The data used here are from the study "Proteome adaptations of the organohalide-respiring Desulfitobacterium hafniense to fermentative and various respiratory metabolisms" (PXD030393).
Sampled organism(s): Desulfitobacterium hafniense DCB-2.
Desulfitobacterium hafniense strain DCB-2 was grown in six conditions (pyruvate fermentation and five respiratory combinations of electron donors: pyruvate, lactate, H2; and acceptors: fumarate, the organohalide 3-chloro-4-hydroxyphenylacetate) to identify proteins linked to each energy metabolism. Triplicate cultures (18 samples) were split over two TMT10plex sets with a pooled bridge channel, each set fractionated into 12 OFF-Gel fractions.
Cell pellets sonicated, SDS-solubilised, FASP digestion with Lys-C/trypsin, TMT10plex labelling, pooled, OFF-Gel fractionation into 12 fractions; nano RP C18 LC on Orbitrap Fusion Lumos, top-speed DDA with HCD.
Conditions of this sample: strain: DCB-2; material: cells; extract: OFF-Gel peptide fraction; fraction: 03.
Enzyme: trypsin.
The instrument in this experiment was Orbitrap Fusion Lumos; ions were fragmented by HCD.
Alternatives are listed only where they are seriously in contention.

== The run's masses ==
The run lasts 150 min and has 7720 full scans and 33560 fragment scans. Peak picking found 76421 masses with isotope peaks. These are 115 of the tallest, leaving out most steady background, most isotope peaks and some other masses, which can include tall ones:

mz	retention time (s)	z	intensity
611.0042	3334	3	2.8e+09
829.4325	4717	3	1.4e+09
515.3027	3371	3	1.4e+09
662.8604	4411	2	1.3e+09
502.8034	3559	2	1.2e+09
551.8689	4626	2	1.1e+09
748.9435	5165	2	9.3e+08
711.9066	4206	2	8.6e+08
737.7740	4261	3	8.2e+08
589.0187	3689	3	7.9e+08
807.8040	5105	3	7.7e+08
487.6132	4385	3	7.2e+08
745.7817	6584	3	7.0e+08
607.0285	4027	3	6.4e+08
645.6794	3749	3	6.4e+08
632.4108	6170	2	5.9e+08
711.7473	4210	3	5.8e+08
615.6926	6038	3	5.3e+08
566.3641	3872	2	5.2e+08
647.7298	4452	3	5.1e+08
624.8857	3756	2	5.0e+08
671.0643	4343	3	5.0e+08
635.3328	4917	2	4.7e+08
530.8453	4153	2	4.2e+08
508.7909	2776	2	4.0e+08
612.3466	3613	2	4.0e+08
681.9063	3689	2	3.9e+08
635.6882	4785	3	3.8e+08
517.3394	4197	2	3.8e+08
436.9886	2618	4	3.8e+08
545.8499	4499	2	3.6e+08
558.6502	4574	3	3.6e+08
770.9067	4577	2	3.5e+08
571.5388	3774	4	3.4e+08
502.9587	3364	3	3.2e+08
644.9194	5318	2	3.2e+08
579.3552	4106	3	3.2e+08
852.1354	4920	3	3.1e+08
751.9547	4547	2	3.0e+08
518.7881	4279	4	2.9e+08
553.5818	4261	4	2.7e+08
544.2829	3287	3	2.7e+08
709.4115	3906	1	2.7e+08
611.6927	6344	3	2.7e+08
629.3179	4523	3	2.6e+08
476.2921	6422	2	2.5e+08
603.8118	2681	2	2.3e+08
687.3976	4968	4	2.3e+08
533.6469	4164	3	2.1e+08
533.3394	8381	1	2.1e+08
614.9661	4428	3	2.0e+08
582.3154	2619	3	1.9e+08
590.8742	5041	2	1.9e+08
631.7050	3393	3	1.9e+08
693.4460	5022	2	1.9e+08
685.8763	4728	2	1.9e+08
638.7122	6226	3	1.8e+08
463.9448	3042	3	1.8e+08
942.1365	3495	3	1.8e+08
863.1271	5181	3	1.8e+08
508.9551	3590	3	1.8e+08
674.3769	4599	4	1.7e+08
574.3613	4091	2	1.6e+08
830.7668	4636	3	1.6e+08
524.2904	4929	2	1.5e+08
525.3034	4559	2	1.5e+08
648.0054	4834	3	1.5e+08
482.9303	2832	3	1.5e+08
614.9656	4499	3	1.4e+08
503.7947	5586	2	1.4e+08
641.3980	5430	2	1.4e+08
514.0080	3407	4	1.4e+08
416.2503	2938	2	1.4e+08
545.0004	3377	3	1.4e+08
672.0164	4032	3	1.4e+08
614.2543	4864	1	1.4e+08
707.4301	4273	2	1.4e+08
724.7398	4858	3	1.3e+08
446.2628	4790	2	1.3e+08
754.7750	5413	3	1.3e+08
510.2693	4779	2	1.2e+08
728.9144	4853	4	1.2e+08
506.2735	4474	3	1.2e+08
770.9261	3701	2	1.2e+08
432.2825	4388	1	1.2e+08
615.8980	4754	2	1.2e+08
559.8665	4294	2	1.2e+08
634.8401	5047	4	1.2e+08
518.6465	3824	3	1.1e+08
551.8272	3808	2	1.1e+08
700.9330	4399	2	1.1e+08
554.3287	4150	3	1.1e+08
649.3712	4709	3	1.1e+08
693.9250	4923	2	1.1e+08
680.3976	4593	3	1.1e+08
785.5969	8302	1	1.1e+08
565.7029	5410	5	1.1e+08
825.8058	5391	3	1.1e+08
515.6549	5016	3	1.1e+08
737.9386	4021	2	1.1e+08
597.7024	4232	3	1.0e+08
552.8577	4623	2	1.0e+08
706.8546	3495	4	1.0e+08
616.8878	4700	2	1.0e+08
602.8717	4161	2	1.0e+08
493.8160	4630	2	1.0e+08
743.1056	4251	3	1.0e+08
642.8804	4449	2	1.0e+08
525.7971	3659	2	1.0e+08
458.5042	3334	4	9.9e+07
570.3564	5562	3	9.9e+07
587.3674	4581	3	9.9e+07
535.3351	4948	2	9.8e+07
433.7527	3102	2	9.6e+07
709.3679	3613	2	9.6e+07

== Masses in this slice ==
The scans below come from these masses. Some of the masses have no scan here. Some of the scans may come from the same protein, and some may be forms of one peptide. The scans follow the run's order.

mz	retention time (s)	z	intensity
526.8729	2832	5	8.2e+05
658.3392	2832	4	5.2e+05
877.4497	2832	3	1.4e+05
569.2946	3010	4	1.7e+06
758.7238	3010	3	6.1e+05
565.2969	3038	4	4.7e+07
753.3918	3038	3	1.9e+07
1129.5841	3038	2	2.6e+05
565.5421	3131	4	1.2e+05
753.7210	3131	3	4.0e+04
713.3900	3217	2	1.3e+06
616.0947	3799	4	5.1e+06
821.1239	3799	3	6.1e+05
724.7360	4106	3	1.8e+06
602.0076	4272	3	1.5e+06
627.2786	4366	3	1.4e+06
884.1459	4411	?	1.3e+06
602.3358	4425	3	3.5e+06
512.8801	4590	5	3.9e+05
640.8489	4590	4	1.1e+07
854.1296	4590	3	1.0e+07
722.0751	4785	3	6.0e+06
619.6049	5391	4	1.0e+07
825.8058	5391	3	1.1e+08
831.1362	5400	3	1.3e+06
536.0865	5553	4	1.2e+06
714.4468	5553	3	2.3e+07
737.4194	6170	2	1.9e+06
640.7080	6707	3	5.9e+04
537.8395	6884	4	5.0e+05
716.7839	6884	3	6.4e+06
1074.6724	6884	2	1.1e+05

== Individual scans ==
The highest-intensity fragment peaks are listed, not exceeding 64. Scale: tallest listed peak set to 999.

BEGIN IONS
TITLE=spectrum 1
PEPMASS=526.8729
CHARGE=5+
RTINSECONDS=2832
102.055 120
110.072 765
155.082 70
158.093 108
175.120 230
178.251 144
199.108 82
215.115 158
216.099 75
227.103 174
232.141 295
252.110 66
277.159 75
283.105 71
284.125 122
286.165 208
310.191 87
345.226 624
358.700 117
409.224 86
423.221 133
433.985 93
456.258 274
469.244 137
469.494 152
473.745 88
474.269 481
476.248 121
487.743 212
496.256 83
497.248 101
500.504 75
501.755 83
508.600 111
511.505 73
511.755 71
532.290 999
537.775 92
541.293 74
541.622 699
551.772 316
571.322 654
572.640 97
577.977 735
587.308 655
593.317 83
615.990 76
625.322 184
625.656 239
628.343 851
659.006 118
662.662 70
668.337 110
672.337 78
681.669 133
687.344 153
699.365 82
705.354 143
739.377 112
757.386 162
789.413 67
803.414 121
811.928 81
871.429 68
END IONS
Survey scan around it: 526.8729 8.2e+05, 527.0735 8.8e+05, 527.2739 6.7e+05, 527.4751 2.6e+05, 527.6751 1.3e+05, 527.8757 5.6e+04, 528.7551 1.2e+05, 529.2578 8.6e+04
Best hit: [TMT6plex]-TNRDEEQPARPVHNEGPQ[Deamidated]IGR
Certainty: fairly confident, 95%
Peak assignments: 175.120 = y1; 232.141 = y2; 345.226 = y3; 474.269 = y4; 571.322 = y5; 286.165 = y5^2+; 628.343 = y6; 757.386 = y7; 871.429 = y8; 358.700 = b4^2+; 423.221 = b5^2+; 487.743 = b6^2+; 551.772 = b7^2+; 476.248 = b10^3+; 508.600 = b11^3+; 811.928 = b12^2+; 541.622 = b12^3+; 587.308 = b13^3+; 625.322 = b14^3+; 668.337 = b15^3+; 687.344 = b16^3+; 158.093 = y1-17; 215.115 = y2-17; 456.258 = y4-18; 739.377 = y7-18; 699.365 = b4-17; 705.354 = b10-17^2+; 803.414 = b12-17^2+; 155.082 = int. GP; 199.108 = int. PQ[Deamidated]-28; 227.103 = int. PQ[Deamidated]; 252.110 = int. HN; 284.125 = int. EGP; 102.055 = imm(E); 110.072 = imm(H); 625.656 = b14^3+ isotope

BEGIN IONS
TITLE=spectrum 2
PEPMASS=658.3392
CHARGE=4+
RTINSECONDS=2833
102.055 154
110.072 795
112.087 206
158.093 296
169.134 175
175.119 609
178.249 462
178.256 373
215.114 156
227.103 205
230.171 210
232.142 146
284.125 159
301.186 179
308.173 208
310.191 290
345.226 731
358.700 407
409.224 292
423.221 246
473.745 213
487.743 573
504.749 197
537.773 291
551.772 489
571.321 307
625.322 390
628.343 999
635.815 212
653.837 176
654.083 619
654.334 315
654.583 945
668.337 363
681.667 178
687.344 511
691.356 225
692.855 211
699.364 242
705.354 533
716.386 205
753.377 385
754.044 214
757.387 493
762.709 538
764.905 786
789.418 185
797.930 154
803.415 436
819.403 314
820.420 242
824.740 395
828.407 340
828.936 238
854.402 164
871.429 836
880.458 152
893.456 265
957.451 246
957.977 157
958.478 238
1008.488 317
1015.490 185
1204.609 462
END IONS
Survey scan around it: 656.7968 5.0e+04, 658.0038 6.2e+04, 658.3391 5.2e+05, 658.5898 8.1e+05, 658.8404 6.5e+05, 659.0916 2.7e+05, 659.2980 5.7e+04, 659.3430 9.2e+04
Same neutral mass as scan 1, in a different charge state and at about the same time. Shared peaks include scan 1's b16^3+, y1, y2, y3, y5, y6, y7 and y8.
Best hit: [TMT6plex]-TNRDEEQPARPVHNEGPQ[Deamidated]IGR
Certainty: confident, 98%
Peak assignments: 175.119 = y1; 232.142 = y2; 345.226 = y3; 571.321 = y5; 628.343 = y6; 757.387 = y7; 871.429 = y8; 1008.488 = y9; 504.749 = y9^2+; 1204.609 = y11; 764.905 = y14^2+; 828.936 = y15^2+; 893.456 = y16^2+; 957.977 = y17^2+; 1015.490 = y18^2+; 301.186 = b3^2+; 716.386 = b4; 358.700 = b4^2+; 423.221 = b5^2+; 487.743 = b6^2+; 551.772 = b7^2+; 635.815 = b9^2+; 880.458 = b13^2+; 625.322 = b14^3+; 668.337 = b15^3+; 687.344 = b16^3+; 762.709 = b18^3+; 158.093 = y1-17; 215.114 = y2-17; 854.402 = y8-17; 820.420 = y15-17^2+; 699.364 = b4-17; 828.407 = b5-17; 957.451 = b6-17; 705.354 = b10-17^2+; 803.415 = b12-17^2+; 653.837 = prec-18^4+; 654.083 = prec-17^4+; 227.103 = int. PQ[Deamidated]; 284.125 = int. EGP; 102.055 = imm(E); 110.072 = imm(H); 112.087 = imm(R-17); 230.171 = cleaved tag; 654.334 = prec-17^4+ isotope; 654.583 = prec-17^4+ 2nd isotope; 958.478 = y17^2+ isotope

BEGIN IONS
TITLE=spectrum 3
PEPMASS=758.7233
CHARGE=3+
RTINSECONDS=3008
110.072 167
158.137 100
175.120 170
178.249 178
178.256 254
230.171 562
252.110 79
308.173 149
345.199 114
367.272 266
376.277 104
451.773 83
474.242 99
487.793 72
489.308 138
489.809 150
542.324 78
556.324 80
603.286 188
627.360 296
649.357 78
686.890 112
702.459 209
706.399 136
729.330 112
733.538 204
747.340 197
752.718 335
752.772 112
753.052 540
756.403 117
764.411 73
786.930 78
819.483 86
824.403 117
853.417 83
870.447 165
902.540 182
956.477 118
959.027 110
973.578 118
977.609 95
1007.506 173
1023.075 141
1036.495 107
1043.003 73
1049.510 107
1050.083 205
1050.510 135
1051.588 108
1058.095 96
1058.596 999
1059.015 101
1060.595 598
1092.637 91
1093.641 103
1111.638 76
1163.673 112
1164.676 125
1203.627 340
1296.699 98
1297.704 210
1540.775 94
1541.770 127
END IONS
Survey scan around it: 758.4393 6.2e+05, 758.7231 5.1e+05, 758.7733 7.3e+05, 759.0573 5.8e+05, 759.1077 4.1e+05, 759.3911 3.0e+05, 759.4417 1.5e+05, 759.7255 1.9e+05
Best hit: not identified

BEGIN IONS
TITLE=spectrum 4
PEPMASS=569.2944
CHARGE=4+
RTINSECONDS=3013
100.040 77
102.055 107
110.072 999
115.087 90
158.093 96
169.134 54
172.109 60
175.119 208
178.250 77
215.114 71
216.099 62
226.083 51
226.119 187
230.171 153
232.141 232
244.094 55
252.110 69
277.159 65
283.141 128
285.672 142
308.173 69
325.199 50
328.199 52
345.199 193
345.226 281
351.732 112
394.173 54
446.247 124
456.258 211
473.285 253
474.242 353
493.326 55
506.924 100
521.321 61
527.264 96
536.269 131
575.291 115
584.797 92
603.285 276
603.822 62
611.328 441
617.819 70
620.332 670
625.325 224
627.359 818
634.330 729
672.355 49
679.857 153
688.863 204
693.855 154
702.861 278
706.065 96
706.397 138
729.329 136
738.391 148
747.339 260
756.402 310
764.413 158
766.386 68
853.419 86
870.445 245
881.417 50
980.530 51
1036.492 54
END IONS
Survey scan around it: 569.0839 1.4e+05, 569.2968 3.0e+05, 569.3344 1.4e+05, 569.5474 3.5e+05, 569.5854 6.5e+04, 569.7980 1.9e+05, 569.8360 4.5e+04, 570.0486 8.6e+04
Best hit: not identified

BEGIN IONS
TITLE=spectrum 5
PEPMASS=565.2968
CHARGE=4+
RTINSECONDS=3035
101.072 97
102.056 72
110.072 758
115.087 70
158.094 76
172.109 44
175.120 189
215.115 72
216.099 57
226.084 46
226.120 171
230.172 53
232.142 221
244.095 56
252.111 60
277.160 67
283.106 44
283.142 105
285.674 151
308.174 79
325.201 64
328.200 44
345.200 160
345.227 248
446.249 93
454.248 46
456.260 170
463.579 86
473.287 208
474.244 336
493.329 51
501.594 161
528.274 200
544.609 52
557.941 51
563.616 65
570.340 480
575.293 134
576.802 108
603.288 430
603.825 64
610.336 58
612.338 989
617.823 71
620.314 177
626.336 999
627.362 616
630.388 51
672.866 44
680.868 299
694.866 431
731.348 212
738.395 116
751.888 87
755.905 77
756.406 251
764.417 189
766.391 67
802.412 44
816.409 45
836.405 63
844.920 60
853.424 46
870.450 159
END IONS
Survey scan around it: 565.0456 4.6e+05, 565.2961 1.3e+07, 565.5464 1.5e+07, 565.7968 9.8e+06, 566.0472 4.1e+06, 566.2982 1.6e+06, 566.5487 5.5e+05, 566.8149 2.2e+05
Relative to scan 2, the neutral mass is about 372.17 Da lighter. The peaks in common include that scan's y1, y2 and y3.
Best hit: [TMT6plex]-DEEQPARPVHNEGPQIGR
Certainty: confident, 99%
Peak assignments: 175.120 = y1; 232.142 = y2; 345.227 = y3; 473.287 = y4; 570.340 = y5; 285.674 = y5^2+; 627.362 = y6; 756.406 = y7; 870.450 = y8; 764.417 = y14^2+; 345.200 = b1; 474.244 = b2; 603.288 = b3; 731.348 = b4; 528.274 = b7^2+; 576.802 = b8^2+; 626.336 = b9^2+; 694.866 = b10^2+; 463.579 = b10^3+; 751.888 = b11^2+; 501.594 = b11^3+; 816.409 = b12^2+; 544.609 = b12^3+; 844.920 = b13^2+; 563.616 = b13^3+; 158.094 = y1-17; 215.115 = y2-17; 328.200 = y3-17; 456.260 = y4-17; 277.160 = y5-17^2+; 610.336 = y6-17; 738.395 = y7-18; 853.424 = y8-17; 755.905 = y14-17^2+; 617.823 = b9-17^2+; 836.405 = b13-17^2+; 446.249 = a2; 575.293 = a3; 216.099 = int. NE-28; 226.084 = int. NE-18; 226.120 = int. QP; 244.095 = int. NE; 252.111 = int. HN; 283.142 = int. GPQ; 325.201 = int. PAR; 101.072 = imm(Q); 102.056 = imm(E); 110.072 = imm(H); 230.172 = cleaved tag

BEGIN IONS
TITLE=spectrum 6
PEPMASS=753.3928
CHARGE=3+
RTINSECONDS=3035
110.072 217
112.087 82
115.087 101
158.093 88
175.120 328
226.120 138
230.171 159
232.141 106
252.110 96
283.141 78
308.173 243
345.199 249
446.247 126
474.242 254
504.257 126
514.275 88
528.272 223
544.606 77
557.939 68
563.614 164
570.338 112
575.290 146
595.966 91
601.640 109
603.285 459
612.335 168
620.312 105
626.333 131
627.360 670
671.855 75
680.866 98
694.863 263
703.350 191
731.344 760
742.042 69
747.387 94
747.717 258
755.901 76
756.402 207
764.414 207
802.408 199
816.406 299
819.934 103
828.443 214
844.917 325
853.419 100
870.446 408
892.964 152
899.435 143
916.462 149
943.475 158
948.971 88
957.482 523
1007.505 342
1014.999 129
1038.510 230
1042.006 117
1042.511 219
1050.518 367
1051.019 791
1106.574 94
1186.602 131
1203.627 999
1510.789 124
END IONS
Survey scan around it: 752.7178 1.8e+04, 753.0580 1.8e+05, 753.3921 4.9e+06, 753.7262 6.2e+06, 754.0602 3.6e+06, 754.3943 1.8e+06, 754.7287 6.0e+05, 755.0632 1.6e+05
The same neutral mass as scan 5, at another charge and at about the same time. Shared peaks include that scan's b13^2+, y1, y2, y5, y6, y7, y8 and y14^2+.
Best hit: [TMT6plex]-DEEQPARPVHNEGPQIGR
Certainty: confident, 99%
Peak assignments: 175.120 = y1; 232.141 = y2; 570.338 = y5; 627.360 = y6; 756.402 = y7; 870.446 = y8; 1007.505 = y9; 504.257 = y9^2+; 1106.574 = y10; 1203.627 = y11; 764.414 = y14^2+; 828.443 = y15^2+; 892.964 = y16^2+; 345.199 = b1; 474.242 = b2; 603.285 = b3; 731.344 = b4; 899.435 = b6; 528.272 = b7^2+; 626.333 = b9^2+; 694.863 = b10^2+; 816.406 = b12^2+; 844.917 = b13^2+; 957.482 = b15^2+; 158.093 = y1-17; 853.419 = y8-17; 1186.602 = y11-17; 671.855 = y12-17^2+; 1510.789 = y14-17; 755.901 = y14-17^2+; 819.934 = y15-17^2+; 1038.510 = b7-17; 446.247 = a2; 575.290 = a3; 703.350 = a4; 747.387 = prec-18^3+; 747.717 = prec-17^3+; 226.120 = int. QP; 252.110 = int. HN; 283.141 = int. GPQ; 110.072 = imm(H); 112.087 = imm(R-17); 230.171 = cleaved tag

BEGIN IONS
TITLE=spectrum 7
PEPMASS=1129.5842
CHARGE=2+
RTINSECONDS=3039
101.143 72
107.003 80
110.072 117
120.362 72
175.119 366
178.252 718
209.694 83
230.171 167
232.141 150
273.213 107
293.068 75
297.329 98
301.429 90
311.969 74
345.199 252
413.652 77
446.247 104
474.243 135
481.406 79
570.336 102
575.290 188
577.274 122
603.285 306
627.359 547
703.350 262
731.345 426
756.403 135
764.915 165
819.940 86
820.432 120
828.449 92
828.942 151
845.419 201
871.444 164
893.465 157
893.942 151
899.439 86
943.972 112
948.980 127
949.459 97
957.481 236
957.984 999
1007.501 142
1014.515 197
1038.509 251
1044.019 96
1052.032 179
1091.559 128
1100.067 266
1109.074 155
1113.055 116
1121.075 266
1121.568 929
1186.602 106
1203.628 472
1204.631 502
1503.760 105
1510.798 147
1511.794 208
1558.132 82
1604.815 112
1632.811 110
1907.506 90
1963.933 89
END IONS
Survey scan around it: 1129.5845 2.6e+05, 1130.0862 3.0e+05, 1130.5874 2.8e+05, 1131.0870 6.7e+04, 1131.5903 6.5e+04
The same neutral mass as scan 6, at another charge and at about the same time. Recurring here: scan 6's y1, y2, y5, y6, y7, y9, y11 and y15^2+.
Best hit: [TMT6plex]-DEEQPARPVHNEGPQIGR
Certainty: confident, 99%
Peak assignments: 175.119 = y1; 232.141 = y2; 570.336 = y5; 627.359 = y6; 756.403 = y7; 1007.501 = y9; 1203.628 = y11; 828.449 = y15^2+; 345.199 = b1; 474.243 = b2; 603.285 = b3; 731.345 = b4; 899.439 = b6; 957.481 = b15^2+; 1186.602 = y11-17; 1510.798 = y14-17; 948.980 = y17-17^2+; 1038.509 = b7-17; 446.247 = a2; 575.290 = a3; 703.350 = a4; 871.444 = a6; 1121.075 = prec-17^2+; 577.274 = int. PVHNE; 110.072 = imm(H); 230.171 = cleaved tag; 1204.631 = y11 isotope; 1511.794 = y14-17 isotope

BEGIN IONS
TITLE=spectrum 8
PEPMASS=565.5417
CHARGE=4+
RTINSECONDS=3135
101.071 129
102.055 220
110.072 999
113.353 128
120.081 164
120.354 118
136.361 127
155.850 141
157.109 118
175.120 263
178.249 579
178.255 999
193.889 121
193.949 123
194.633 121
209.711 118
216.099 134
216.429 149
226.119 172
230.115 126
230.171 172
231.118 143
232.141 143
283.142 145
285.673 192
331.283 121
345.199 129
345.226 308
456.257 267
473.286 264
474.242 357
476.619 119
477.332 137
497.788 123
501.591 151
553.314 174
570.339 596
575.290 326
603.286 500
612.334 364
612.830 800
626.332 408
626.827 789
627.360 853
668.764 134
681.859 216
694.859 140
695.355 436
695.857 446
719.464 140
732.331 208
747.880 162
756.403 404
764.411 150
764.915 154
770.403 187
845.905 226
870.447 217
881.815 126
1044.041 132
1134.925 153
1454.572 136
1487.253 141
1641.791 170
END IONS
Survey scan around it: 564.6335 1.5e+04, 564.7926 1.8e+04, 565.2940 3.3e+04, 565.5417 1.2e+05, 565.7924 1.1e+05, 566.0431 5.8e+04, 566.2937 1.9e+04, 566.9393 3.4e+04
Relative to scan 5, this peptide measures about 0.98 Da heavier. Recurring here: that scan's y3, y4, y5, y5^2+, y6, y7, y8 and y14^2+. Shifted by that mass, divided by the ion's charge: scan 5's b4 to 732.331, b9^2+ to 626.827, b10^2+ to 695.355.
Best hit: [TMT6plex]-DEEQ[Deamidated]PARPVHNEGPQIGR
Certainty: confident, 99%
Peak assignments: 175.120 = y1; 232.141 = y2; 345.226 = y3; 473.286 = y4; 570.339 = y5; 285.673 = y5^2+; 627.360 = y6; 756.403 = y7; 870.447 = y8; 764.411 = y14^2+; 345.199 = b1; 474.242 = b2; 603.286 = b3; 732.331 = b4; 626.827 = b9^2+; 695.355 = b10^2+; 157.109 = y1-18; 456.257 = y4-17; 553.314 = y5-17; 575.290 = a3; 226.119 = int. PQ; 283.142 = int. GPQ; 101.071 = imm(Q); 102.055 = imm(E); 110.072 = imm(H); 230.171 = cleaved tag; 695.857 = b10^2+ isotope; 764.915 = y14^2+ isotope

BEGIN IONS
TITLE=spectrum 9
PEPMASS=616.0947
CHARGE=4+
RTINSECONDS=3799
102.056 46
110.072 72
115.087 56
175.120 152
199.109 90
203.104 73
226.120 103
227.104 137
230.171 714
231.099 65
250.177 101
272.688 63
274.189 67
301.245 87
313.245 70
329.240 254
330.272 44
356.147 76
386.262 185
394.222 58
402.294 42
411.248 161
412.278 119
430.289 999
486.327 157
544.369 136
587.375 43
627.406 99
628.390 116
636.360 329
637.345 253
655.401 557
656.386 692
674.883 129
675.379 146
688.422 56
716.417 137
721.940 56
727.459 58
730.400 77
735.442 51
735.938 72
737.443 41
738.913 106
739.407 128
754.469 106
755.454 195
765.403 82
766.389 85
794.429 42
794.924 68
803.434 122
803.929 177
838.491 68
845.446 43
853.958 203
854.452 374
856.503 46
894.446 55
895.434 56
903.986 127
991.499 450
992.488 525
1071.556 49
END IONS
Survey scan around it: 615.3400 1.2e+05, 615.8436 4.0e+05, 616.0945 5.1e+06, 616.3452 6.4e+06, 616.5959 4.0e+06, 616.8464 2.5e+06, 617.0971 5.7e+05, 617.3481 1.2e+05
Best hit: [TMT6plex]-VTPQ[Deamidated]VTEQK[TMT6plex]PEEPQHVR
Certainty: leaning, 70%
Alternatives: [TMT6plex]-VTPQVTEQ[Deamidated]K[TMT6plex]PEEPQHVR (doubtful, 10%); [TMT6plex]-VTPQVTEQK[TMT6plex]PEEPQ[Deamidated]HVR (doubtful, 5%)
Peak assignments, assuming the first: 175.120 = y1; 274.189 = y2; 411.248 = y3; 636.360 = y5; 765.403 = y6; 894.446 = y7; 991.499 = y8; 674.883 = y9^2+; 738.913 = y10^2+; 803.434 = y11^2+; 853.958 = y12^2+; 329.240 = b1; 430.289 = b2; 656.386 = b4; 755.454 = b5; 856.503 = b6; 735.938 = b9^2+; 394.222 = y3-17; 730.400 = y10-17^2+; 794.429 = y11-18^2+; 794.924 = y11-17^2+; 845.446 = y12-17^2+; 412.278 = b2-18; 737.443 = b5-18; 838.491 = b6-18; 301.245 = a1; 402.294 = a2; 628.390 = a4; 727.459 = a5; 199.109 = int. TP; 203.104 = int. TE-28; 226.120 = int. PQ; 227.104 = int. PQ[Deamidated]; 231.099 = int. TE; 356.147 = int. PEE; 486.327 = int. QK[TMT6plex]; 716.417 = int. TEQK[TMT6plex]; 102.056 = imm(E); 110.072 = imm(H); 230.171 = cleaved tag; 675.379 = y9^2+ isotope; 739.407 = y10^2+ isotope; 803.929 = y11^2+ isotope; 854.452 = y12^2+ isotope

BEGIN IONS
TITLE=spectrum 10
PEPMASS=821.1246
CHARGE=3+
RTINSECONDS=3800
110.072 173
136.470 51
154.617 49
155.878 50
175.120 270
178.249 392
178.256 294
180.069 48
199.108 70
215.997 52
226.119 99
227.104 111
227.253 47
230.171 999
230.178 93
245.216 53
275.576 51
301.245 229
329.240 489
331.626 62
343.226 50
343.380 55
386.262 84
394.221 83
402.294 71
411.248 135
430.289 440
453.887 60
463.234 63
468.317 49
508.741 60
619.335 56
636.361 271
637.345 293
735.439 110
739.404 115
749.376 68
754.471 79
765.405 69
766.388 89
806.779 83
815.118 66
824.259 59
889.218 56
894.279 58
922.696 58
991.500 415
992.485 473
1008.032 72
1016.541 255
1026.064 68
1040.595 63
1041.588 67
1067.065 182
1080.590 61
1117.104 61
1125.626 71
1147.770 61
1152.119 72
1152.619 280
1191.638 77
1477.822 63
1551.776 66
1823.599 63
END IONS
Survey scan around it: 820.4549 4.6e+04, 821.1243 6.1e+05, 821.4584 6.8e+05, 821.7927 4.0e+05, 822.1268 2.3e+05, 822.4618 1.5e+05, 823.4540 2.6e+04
Best hit: [TMT6plex]-VTPQVTEQK[TMT6plex]PEEPQ[Deamidated]HVR
Certainty: tentative, 50%
Alternatives: [TMT6plex]-VTPQVTEQ[Deamidated]K[TMT6plex]PEEPQHVR (doubtful, 35%)
Peak assignments, assuming the first: 175.120 = y1; 411.248 = y3; 637.345 = y5; 766.388 = y6; 992.485 = y8; 739.404 = y10^2+; 1016.541 = y15^2+; 1067.065 = y16^2+; 329.240 = b1; 430.289 = b2; 754.471 = b5; 735.439 = b9^2+; 1026.064 = b14^2+; 394.221 = y3-17; 1008.032 = y15-17^2+; 301.245 = a1; 402.294 = a2; 815.118 = prec-18^3+; 199.108 = int. TP; 226.119 = int. PQ; 227.104 = int. PE; 463.234 = int. PQ[Deamidated]HV; 110.072 = imm(H); 230.171 = cleaved tag

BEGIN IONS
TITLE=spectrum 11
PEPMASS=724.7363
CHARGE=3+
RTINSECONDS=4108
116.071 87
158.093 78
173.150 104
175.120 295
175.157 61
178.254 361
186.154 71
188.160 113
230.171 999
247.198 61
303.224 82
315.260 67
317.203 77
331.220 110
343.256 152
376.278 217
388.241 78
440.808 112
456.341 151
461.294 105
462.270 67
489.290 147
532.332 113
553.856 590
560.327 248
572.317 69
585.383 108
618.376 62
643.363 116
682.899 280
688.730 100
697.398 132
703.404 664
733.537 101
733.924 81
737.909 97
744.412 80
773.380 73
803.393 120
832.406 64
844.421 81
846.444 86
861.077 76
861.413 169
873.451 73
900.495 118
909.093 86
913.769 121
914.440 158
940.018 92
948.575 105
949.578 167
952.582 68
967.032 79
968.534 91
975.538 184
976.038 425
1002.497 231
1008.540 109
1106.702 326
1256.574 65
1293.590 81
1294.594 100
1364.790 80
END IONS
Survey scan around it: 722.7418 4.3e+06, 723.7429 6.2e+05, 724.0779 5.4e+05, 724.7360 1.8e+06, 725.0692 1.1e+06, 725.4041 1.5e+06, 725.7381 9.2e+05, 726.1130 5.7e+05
Best hit: [TMT6plex]-TGTAM[Oxidation]TEEPEFK[TMT6plex]K[TMT6plex]
Certainty: confident, 99%
Peak assignments: 376.278 = y1; 733.537 = y2; 440.808 = y3^2+; 1106.702 = y5; 553.856 = y5^2+; 618.376 = y6^2+; 1364.790 = y7; 682.899 = y7^2+; 331.220 = b1; 388.241 = b2; 489.290 = b3; 560.327 = b4; 643.363 = b5-64; 744.412 = b6-64; 873.451 = b7-64; 1002.497 = b8-64; 303.224 = a1; 461.294 = a3; 532.332 = a4; 703.404 = prec-64^3+; 230.171 = cleaved tag

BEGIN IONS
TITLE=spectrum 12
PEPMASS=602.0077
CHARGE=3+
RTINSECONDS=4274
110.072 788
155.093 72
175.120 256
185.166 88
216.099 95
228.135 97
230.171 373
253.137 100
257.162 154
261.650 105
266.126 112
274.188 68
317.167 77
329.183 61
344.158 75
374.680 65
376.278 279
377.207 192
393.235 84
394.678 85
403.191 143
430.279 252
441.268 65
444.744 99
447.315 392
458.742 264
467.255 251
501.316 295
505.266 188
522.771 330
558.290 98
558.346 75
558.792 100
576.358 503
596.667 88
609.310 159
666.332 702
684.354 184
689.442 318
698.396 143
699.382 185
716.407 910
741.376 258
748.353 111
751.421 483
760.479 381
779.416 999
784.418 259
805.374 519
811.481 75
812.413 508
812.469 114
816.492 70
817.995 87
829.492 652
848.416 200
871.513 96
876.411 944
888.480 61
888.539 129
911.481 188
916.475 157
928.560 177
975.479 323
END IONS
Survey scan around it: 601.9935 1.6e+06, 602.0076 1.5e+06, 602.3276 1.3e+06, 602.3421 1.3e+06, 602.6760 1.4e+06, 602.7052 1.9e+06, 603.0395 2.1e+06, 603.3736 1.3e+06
Best hit: [TMT6plex]-YSEGLHQAIEAK[TMT6plex]
Certainty: confident, 99%
Peak assignments: 376.278 = y1; 447.315 = y2; 576.358 = y3; 689.442 = y4; 760.479 = y5; 888.539 = y6; 393.235 = b1; 609.310 = b3; 666.332 = b4; 779.416 = b5; 916.475 = b6; 458.742 = b6^2+; 522.771 = b7^2+; 558.290 = b8^2+; 558.346 = y3-18; 871.513 = y6-17; 751.421 = a5; 888.480 = a6; 110.072 = imm(H); 230.171 = cleaved tag; 558.792 = b8^2+ isotope

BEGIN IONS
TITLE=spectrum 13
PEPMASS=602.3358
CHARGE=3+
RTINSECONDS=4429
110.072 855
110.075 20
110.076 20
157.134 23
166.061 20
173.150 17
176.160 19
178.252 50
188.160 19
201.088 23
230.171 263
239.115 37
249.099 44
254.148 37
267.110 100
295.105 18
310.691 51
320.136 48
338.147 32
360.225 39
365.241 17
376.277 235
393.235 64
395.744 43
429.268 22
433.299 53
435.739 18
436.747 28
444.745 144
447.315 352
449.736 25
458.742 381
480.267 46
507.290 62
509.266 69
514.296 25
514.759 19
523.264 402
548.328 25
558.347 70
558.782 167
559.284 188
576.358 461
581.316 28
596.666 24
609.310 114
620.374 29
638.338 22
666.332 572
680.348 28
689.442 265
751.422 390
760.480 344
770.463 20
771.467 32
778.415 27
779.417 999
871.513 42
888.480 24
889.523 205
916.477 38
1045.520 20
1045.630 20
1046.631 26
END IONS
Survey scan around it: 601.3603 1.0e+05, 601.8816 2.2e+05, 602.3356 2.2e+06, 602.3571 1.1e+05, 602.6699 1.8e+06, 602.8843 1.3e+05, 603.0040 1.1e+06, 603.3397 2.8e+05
Compared with scan 12, this peptide measures about 0.98 Da heavier. Shared peaks include that scan's b5, b6, b6^2+, y1, y2, y3, y4 and y5. Moved by the same mass, divided by the ion's charge: scan 12's b7^2+ to 523.264, b8^2+ to 558.782, y6 to 889.523.
Best hit: [TMT6plex]-YSEGLHQ[Deamidated]AIEAK[TMT6plex]
Certainty: confident, 99%
Peak assignments: 376.277 = y1; 447.315 = y2; 576.358 = y3; 689.442 = y4; 760.480 = y5; 889.523 = y6; 393.235 = b1; 480.267 = b2; 609.310 = b3; 666.332 = b4; 779.417 = b5; 916.477 = b6; 458.742 = b6^2+; 1045.520 = b7; 523.264 = b7^2+; 558.782 = b8^2+; 558.347 = y3-18; 871.513 = y6-18; 436.747 = y6-17^2+; 449.736 = b6-18^2+; 365.241 = a1; 581.316 = a3; 638.338 = a4; 751.422 = a5; 888.480 = a6; 596.666 = prec-17^3+; 201.088 = int. Q[Deamidated]A; 239.115 = int. HQ[Deamidated]-28; 267.110 = int. HQ[Deamidated]; 338.147 = int. HQ[Deamidated]A; 110.072 = imm(H); 230.171 = cleaved tag; 559.284 = b8^2+ isotope

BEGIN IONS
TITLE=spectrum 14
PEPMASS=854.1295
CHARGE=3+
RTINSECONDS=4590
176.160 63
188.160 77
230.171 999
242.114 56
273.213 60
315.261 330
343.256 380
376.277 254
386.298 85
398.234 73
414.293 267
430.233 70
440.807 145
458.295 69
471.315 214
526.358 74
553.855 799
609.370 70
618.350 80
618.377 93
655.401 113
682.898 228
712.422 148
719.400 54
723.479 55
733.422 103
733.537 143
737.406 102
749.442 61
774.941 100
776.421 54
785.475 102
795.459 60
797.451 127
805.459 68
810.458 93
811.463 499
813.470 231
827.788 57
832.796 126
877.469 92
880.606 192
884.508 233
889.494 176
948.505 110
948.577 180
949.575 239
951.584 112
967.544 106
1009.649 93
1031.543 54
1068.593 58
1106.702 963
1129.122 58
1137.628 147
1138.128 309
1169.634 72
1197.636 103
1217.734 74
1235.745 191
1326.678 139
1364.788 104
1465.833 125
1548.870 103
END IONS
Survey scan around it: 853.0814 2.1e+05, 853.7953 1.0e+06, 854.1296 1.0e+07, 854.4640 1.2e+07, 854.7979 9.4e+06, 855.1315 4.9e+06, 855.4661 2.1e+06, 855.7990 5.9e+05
Against scan 11, the neutral mass is about 388.18 Da heavier. Recurring here: that scan's y1, y2, y3^2+, y5, y5^2+, y6^2+, y7 and y7^2+. Shifted by that mass: scan 11's b1 to 719.400 (b5 here), b2 to 776.421 (b6 here), b3 to 877.469 (b7 here), b4 to 948.505 (b8 here).
Best hit: [TMT6plex]-LAGM[Oxidation]TGTAM[Oxidation]TEEPEFK[TMT6plex]K[TMT6plex]
Certainty: confident, 99%
Peak assignments: 376.277 = y1; 733.537 = y2; 880.606 = y3; 440.807 = y3^2+; 1009.649 = y4; 1106.702 = y5; 553.855 = y5^2+; 1235.745 = y6; 618.377 = y6^2+; 1364.788 = y7; 682.898 = y7^2+; 1465.833 = y8; 733.422 = y8^2+; 343.256 = b1; 414.293 = b2; 471.315 = b3; 618.350 = b4; 719.400 = b5; 776.421 = b6; 877.469 = b7; 948.505 = b8; 1217.734 = y6-18; 609.370 = y6-18^2+; 1548.870 = y9-64; 655.401 = b5-64; 712.422 = b6-64; 813.470 = b7-64; 884.508 = b8-64; 1031.543 = b9-64; 315.261 = a1; 386.298 = a2; 832.796 = prec-64^3+; 230.171 = cleaved tag

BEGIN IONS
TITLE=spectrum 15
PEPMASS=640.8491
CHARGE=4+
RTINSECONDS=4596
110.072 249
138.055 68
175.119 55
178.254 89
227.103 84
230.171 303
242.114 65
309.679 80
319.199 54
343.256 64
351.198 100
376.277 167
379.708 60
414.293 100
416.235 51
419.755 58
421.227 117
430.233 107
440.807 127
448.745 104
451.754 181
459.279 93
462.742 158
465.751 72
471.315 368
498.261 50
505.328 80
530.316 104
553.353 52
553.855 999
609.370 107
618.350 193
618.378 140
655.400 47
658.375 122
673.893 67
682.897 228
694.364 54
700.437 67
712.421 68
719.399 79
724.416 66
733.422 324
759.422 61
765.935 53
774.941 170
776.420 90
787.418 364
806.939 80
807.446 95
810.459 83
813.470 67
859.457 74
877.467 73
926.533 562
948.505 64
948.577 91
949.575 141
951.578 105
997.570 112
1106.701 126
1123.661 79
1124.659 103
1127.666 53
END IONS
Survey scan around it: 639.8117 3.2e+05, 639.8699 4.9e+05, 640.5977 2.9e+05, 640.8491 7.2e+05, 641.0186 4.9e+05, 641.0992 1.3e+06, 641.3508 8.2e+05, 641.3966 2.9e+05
The same neutral mass as scan 14, in a different charge state and at about the same time. The peaks in common include scan 14's b8, y1, y3^2+, y5, y5^2+, y6^2+, y7^2+ and y8^2+.
Best hit: [TMT6plex]-LAGM[Oxidation]TGTAM[Oxidation]TEEPEFK[TMT6plex]K[TMT6plex]
Certainty: confident, 99%
Peak assignments: 376.277 = y1; 440.807 = y3^2+; 505.328 = y4^2+; 1106.701 = y5; 553.855 = y5^2+; 618.378 = y6^2+; 682.897 = y7^2+; 733.422 = y8^2+; 806.939 = y9^2+; 343.256 = b1; 414.293 = b2; 471.315 = b3; 618.350 = b4; 719.399 = b5; 776.420 = b6; 877.467 = b7; 948.505 = b8; 609.370 = y6-18^2+; 673.893 = y7-18^2+; 724.416 = y8-18^2+; 774.941 = y9-64^2+; 655.400 = b5-64; 712.421 = b6-64; 813.470 = b7-64; 859.457 = b7-18; 227.103 = int. EP; 230.171 = cleaved tag; 807.446 = y9^2+ isotope

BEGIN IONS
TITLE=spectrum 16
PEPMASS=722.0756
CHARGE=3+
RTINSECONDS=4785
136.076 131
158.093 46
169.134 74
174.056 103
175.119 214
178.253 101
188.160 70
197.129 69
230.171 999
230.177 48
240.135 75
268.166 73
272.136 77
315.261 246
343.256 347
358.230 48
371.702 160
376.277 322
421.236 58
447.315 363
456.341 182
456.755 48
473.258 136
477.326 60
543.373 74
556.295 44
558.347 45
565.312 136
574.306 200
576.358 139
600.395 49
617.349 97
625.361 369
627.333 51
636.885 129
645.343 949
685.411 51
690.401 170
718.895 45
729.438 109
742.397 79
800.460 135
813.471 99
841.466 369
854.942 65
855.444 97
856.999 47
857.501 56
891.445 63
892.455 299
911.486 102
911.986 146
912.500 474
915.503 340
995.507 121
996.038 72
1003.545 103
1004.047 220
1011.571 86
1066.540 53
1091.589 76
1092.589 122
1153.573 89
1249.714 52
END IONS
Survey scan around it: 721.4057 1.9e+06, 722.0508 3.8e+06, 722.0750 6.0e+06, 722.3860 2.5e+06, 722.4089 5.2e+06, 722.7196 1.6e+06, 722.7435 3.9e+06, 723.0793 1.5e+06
Best hit: [TMT6plex]-IISGEADK[TMT6plex]PTELYNR
Certainty: confident, 99%
Peak assignments: 175.119 = y1; 565.312 = y4; 892.455 = y7; 1249.714 = y8; 625.361 = y8^2+; 854.942 = y13^2+; 911.486 = y14^2+; 343.256 = b1; 456.341 = b2; 543.373 = b3; 600.395 = b4; 729.438 = b5; 915.503 = b7; 636.885 = b8^2+; 685.411 = b9^2+; 856.999 = b12^2+; 158.093 = y1-17; 272.136 = y2-17; 315.261 = a1; 136.076 = imm(Y); 230.171 = cleaved tag; 855.444 = y13^2+ isotope; 857.501 = b12^2+ isotope; 911.986 = y14^2+ isotope

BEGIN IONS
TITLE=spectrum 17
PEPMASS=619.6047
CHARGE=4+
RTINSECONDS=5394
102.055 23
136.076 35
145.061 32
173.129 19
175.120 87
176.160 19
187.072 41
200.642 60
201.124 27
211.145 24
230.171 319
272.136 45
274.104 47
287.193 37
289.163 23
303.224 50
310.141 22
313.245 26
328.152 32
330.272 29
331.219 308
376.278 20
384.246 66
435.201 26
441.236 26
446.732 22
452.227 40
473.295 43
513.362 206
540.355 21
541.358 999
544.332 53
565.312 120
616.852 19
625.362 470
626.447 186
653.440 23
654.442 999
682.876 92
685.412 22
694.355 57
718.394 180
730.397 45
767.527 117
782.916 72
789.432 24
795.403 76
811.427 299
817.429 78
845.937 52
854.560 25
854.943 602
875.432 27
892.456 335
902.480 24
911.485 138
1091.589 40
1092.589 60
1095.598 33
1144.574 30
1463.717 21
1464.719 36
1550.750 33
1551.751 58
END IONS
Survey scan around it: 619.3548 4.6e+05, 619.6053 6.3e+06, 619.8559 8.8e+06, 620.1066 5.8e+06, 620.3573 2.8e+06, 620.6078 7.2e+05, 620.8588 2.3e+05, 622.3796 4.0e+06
Relative to scan 16, the neutral mass is about 311.18 Da heavier. Recurring here: that scan's y1, y4, y7, y8^2+, y13^2+ and y14^2+. Shifted by that mass: that scan's b1 to 654.442 (b4 here), b2 to 767.527 (b5 here), b3 to 854.560 (b6 here).
Best hit: [TMT6plex]-TPLIISGEADK[TMT6plex]PTELYNR
Certainty: confident, 99%
Peak assignments: 175.120 = y1; 289.163 = y2; 452.227 = y3; 565.312 = y4; 694.355 = y5; 795.403 = y6; 892.456 = y7; 446.732 = y7^2+; 625.362 = y8^2+; 682.876 = y9^2+; 718.394 = y10^2+; 782.916 = y11^2+; 811.427 = y12^2+; 854.943 = y13^2+; 911.485 = y14^2+; 331.219 = b1; 541.358 = b3; 654.442 = b4; 767.527 = b5; 854.560 = b6; 272.136 = y2-17; 435.201 = y3-17; 875.432 = y7-17; 616.852 = y8-17^2+; 845.937 = y13-18^2+; 902.480 = y14-18^2+; 303.224 = a1; 513.362 = a3; 626.447 = a4; 145.061 = int. SG; 173.129 = int. IS-28; 187.072 = int. GE; 201.124 = int. IS; 211.145 = int. PL; 274.104 = int. SGE; 310.141 = int. PTE-18; 328.152 = int. PTE; 441.236 = int. PTEL; 473.295 = int. DK[TMT6plex]; 544.332 = int. ADK[TMT6plex]; 685.412 = int. K[TMT6plex]PTE; 102.055 = imm(E); 136.076 = imm(Y); 230.171 = cleaved tag

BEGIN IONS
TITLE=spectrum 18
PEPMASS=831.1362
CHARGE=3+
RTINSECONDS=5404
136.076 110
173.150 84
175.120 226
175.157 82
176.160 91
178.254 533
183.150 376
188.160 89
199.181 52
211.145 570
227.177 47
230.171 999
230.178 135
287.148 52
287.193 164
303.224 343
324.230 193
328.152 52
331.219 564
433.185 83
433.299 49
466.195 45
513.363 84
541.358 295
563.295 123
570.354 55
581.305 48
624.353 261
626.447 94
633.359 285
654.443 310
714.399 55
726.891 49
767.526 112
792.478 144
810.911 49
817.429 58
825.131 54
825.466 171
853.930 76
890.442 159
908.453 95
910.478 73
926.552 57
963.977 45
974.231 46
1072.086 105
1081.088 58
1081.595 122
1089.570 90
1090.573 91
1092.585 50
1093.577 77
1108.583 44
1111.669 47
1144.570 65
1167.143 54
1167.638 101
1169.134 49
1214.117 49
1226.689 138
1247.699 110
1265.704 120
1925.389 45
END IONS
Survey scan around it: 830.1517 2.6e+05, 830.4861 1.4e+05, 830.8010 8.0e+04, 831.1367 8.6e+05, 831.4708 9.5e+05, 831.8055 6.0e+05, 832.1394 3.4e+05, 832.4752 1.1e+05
Best hit: unknown

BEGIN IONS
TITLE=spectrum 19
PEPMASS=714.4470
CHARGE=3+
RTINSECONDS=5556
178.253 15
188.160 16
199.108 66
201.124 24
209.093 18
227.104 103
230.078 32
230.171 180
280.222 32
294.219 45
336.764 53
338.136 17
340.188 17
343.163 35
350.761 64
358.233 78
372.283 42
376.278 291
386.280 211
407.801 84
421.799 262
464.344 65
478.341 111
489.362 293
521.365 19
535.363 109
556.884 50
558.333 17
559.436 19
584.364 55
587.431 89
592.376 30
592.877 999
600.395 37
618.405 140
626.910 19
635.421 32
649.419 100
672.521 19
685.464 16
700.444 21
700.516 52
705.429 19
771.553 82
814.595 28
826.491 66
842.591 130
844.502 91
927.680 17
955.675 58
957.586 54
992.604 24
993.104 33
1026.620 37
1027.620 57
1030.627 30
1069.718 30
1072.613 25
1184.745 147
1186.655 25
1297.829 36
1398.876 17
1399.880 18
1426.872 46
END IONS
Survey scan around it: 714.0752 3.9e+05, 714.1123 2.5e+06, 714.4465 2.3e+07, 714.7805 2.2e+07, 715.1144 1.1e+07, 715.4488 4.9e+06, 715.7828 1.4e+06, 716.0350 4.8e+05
Best hit: [TMT6plex]-K[TMT6plex]IAAINDLEPEIK[TMT6plex]
Certainty: confident, 99%
Peak assignments: 376.278 = y1; 489.362 = y2; 618.405 = y3; 358.233 = y4^2+; 844.502 = y5; 957.586 = y6; 1072.613 = y7; 1186.655 = y8; 587.431 = b1; 294.219 = b1^2+; 700.516 = b2; 350.761 = b2^2+; 771.553 = b3; 386.280 = b3^2+; 842.591 = b4; 421.799 = b4^2+; 955.675 = b5; 478.341 = b5^2+; 1069.718 = b6; 535.363 = b6^2+; 1184.745 = b7; 592.877 = b7^2+; 1297.829 = b8; 649.419 = b8^2+; 1426.872 = b9; 600.395 = y3-18; 826.491 = y5-18; 584.364 = b7-17^2+; 705.429 = b9-17^2+; 559.436 = a1; 672.521 = a2; 814.595 = a4; 927.680 = a5; 1398.876 = a9; 199.108 = int. EP-28; 209.093 = int. EP-18; 227.104 = int. EP; 230.078 = int. ND; 340.188 = int. LEP; 343.163 = int. IND; 230.171 = cleaved tag; 1399.880 = a9 isotope

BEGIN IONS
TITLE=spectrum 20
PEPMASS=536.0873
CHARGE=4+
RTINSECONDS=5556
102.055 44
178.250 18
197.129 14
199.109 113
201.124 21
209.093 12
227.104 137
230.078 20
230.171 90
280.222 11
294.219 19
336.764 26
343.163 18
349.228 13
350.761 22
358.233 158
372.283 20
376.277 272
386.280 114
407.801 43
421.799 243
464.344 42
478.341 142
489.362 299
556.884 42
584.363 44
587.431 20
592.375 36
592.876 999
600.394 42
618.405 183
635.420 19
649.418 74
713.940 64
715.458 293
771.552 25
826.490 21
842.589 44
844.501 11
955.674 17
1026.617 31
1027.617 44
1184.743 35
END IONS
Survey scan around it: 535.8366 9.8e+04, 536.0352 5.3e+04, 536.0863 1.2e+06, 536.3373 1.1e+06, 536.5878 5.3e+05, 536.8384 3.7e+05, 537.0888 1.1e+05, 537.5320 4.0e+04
Same neutral mass as scan 19, in a different charge state and at about the same time. Recurring here: that scan's b7, b7^2+, b8^2+, y1, y2, y3, y4^2+ and y5.
Best hit: [TMT6plex]-K[TMT6plex]IAAINDLEPEIK[TMT6plex]
Certainty: confident, 99%
Peak assignments: 376.277 = y1; 489.362 = y2; 618.405 = y3; 715.458 = y4; 358.233 = y4^2+; 844.501 = y5; 587.431 = b1; 294.219 = b1^2+; 350.761 = b2^2+; 771.552 = b3; 386.280 = b3^2+; 842.589 = b4; 421.799 = b4^2+; 955.674 = b5; 478.341 = b5^2+; 1184.743 = b7; 592.876 = b7^2+; 649.418 = b8^2+; 713.940 = b9^2+; 600.394 = y3-18; 349.228 = y4-18^2+; 826.490 = y5-18; 584.363 = b7-17^2+; 199.109 = int. EP-28; 209.093 = int. EP-18; 227.104 = int. EP; 230.078 = int. ND; 343.163 = int. IND; 102.055 = imm(E); 230.171 = cleaved tag

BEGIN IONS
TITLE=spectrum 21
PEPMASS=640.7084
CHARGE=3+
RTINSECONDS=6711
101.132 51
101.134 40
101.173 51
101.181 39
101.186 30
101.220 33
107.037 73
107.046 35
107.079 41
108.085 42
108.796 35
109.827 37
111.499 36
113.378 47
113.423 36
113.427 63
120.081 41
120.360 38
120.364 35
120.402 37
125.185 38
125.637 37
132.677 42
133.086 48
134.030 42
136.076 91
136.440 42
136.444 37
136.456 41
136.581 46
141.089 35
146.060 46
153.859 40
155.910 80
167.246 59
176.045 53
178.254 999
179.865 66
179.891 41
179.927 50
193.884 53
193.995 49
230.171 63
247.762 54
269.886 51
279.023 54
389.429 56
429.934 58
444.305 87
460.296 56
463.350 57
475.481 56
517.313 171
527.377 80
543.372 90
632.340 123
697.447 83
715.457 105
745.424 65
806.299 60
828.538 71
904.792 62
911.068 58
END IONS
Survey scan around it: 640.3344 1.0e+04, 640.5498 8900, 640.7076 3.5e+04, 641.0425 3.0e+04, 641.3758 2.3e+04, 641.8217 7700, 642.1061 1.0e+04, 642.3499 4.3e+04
Best hit: [TMT6plex]-TLVATLPSYLN[Deamidated]ALTGR
Certainty: doubtful, 35%
Peak assignments: 517.313 = y5; 632.340 = y6; 745.424 = y7; 444.305 = b2; 543.372 = b3; 715.457 = b5; 828.538 = b6; 697.447 = b5-18; 136.076 = imm(Y); 230.171 = cleaved tag

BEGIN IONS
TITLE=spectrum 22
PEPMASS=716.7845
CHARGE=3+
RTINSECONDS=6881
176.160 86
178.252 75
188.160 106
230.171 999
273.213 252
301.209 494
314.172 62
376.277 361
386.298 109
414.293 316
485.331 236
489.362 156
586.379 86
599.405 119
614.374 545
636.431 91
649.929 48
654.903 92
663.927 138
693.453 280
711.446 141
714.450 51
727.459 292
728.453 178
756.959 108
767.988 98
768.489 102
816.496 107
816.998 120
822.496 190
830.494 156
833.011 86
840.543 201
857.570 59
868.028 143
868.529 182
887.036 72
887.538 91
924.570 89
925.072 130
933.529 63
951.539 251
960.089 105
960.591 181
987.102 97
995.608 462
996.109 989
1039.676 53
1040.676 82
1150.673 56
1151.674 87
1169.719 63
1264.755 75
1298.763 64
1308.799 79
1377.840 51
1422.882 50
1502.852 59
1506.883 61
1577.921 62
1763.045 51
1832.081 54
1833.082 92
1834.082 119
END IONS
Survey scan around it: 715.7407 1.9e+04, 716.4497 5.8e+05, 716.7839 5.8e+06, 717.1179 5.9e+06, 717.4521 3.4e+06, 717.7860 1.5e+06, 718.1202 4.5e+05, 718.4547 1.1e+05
Best hit: [TMT6plex]-AIAEILK[TMT6plex]EEGFIK[TMT6plex]
Certainty: confident, 99%
Peak assignments: 376.277 = y1; 489.362 = y2; 636.431 = y3; 693.453 = y4; 822.496 = y5; 951.539 = y6; 1308.799 = y7; 654.903 = y7^2+; 711.446 = y8^2+; 767.988 = y9^2+; 868.028 = y11^2+; 924.570 = y12^2+; 301.209 = b1; 414.293 = b2; 485.331 = b3; 614.374 = b4; 727.459 = b5; 840.543 = b6; 599.405 = b7^2+; 663.927 = b8^2+; 728.453 = b9^2+; 756.959 = b10^2+; 830.494 = b11^2+; 887.036 = b12^2+; 933.529 = y6-18; 273.213 = a1; 386.298 = a2; 586.379 = a4; 314.172 = int. IAE; 230.171 = cleaved tag; 768.489 = y9^2+ isotope; 868.529 = y11^2+ isotope; 887.538 = b12^2+ isotope; 925.072 = y12^2+ isotope

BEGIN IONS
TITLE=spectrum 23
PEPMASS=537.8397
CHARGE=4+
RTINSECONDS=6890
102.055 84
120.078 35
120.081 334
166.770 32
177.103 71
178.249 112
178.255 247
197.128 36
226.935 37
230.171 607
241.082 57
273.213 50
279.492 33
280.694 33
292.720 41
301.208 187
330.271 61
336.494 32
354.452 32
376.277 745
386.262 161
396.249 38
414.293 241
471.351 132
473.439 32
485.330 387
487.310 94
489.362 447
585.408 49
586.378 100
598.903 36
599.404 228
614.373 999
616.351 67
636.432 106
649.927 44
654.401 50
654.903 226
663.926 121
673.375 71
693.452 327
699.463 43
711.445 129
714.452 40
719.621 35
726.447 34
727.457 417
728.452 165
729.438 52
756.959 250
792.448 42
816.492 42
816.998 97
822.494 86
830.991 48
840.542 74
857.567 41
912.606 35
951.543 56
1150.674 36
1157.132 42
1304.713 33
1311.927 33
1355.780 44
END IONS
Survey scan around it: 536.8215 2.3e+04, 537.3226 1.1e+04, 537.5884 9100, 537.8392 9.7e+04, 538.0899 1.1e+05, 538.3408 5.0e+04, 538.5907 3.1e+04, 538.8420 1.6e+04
The same neutral mass as scan 22, in a different charge state and at about the same time. The peaks in common include that scan's y1, y2, y3, y4, y5, y6, y7^2+ and y8^2+.
Best hit: [TMT6plex]-AIAEILK[TMT6plex]EEGFIK[TMT6plex]
Certainty: confident, 99%
Peak assignments: 376.277 = y1; 489.362 = y2; 636.432 = y3; 693.452 = y4; 822.494 = y5; 951.543 = y6; 654.903 = y7^2+; 711.445 = y8^2+; 301.208 = b1; 414.293 = b2; 485.330 = b3; 614.373 = b4; 727.457 = b5; 840.542 = b6; 599.404 = b7^2+; 663.926 = b8^2+; 728.452 = b9^2+; 756.959 = b10^2+; 471.351 = y2-18; 273.213 = a1; 586.378 = a4; 699.463 = a5; 487.310 = int. K[TMT6plex]E; 616.351 = int. K[TMT6plex]EE; 673.375 = int. K[TMT6plex]EEG; 729.438 = int. LK[TMT6plex]EE; 102.055 = imm(E); 120.081 = imm(F); 230.171 = cleaved tag

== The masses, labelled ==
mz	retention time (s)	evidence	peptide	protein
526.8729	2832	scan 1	[TMT6plex]-TNRDEEQPARPVHNEGPQ[Deamidated]IGR	secA
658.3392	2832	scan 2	[TMT6plex]-TNRDEEQPARPVHNEGPQ[Deamidated]IGR	secA
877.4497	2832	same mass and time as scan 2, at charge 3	[TMT6plex]-TNRDEEQPARPVHNEGPQ[Deamidated]IGR	secA
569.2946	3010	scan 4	unassigned	-
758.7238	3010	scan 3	unassigned	-
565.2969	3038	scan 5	[TMT6plex]-DEEQPARPVHNEGPQIGR	secA
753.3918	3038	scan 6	[TMT6plex]-DEEQPARPVHNEGPQIGR	secA
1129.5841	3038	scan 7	[TMT6plex]-DEEQPARPVHNEGPQIGR	secA
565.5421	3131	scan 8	[TMT6plex]-DEEQ[Deamidated]PARPVHNEGPQIGR	secA
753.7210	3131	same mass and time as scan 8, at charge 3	[TMT6plex]-DEEQ[Deamidated]PARPVHNEGPQIGR	secA
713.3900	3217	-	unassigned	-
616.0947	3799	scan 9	[TMT6plex]-VTPQ[Deamidated]VTEQK[TMT6plex]PEEPQHVR (site uncertain)	secA
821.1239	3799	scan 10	[TMT6plex]-VTPQVTEQK[TMT6plex]PEEPQ[Deamidated]HVR (site uncertain)	secA
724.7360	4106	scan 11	[TMT6plex]-TGTAM[Oxidation]TEEPEFK[TMT6plex]K[TMT6plex]	secA
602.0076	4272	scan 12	[TMT6plex]-YSEGLHQAIEAK[TMT6plex]	secA
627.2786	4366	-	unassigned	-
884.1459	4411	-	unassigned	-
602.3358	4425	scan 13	[TMT6plex]-YSEGLHQ[Deamidated]AIEAK[TMT6plex]	secA
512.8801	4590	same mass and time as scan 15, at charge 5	[TMT6plex]-LAGM[Oxidation]TGTAM[Oxidation]TEEPEFK[TMT6plex]K[TMT6plex]	secA
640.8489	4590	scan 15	[TMT6plex]-LAGM[Oxidation]TGTAM[Oxidation]TEEPEFK[TMT6plex]K[TMT6plex]	secA
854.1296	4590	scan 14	[TMT6plex]-LAGM[Oxidation]TGTAM[Oxidation]TEEPEFK[TMT6plex]K[TMT6plex]	secA
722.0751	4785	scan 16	[TMT6plex]-IISGEADK[TMT6plex]PTELYNR	secA
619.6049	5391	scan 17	[TMT6plex]-TPLIISGEADK[TMT6plex]PTELYNR	secA
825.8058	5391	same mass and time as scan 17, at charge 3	[TMT6plex]-TPLIISGEADK[TMT6plex]PTELYNR	secA
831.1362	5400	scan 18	unassigned	-
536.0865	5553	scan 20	[TMT6plex]-K[TMT6plex]IAAINDLEPEIK[TMT6plex]	secA
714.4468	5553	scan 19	[TMT6plex]-K[TMT6plex]IAAINDLEPEIK[TMT6plex]	secA
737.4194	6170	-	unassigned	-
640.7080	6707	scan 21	[TMT6plex]-TLVATLPSYLN[Deamidated]ALTGR (only a guess)	secA, if the peptide is right
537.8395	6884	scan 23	[TMT6plex]-AIAEILK[TMT6plex]EEGFIK[TMT6plex]	rpsH
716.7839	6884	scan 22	[TMT6plex]-AIAEILK[TMT6plex]EEGFIK[TMT6plex]	rpsH
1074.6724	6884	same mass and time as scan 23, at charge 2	[TMT6plex]-AIAEILK[TMT6plex]EEGFIK[TMT6plex]	rpsH

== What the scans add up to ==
- Scans 1, 2, 5, 6, 7, 8, 9, 10, 11, 12, 13, 14, 15, 16, 17, 19 and 20: 9 peptides of Protein translocase subunit SecA (secA, Q24MT3). These scans cover residues 21-33, 218-235, 328-339, 366-382 and 777-814 of its 834 residues. Scan 21 may belong here too.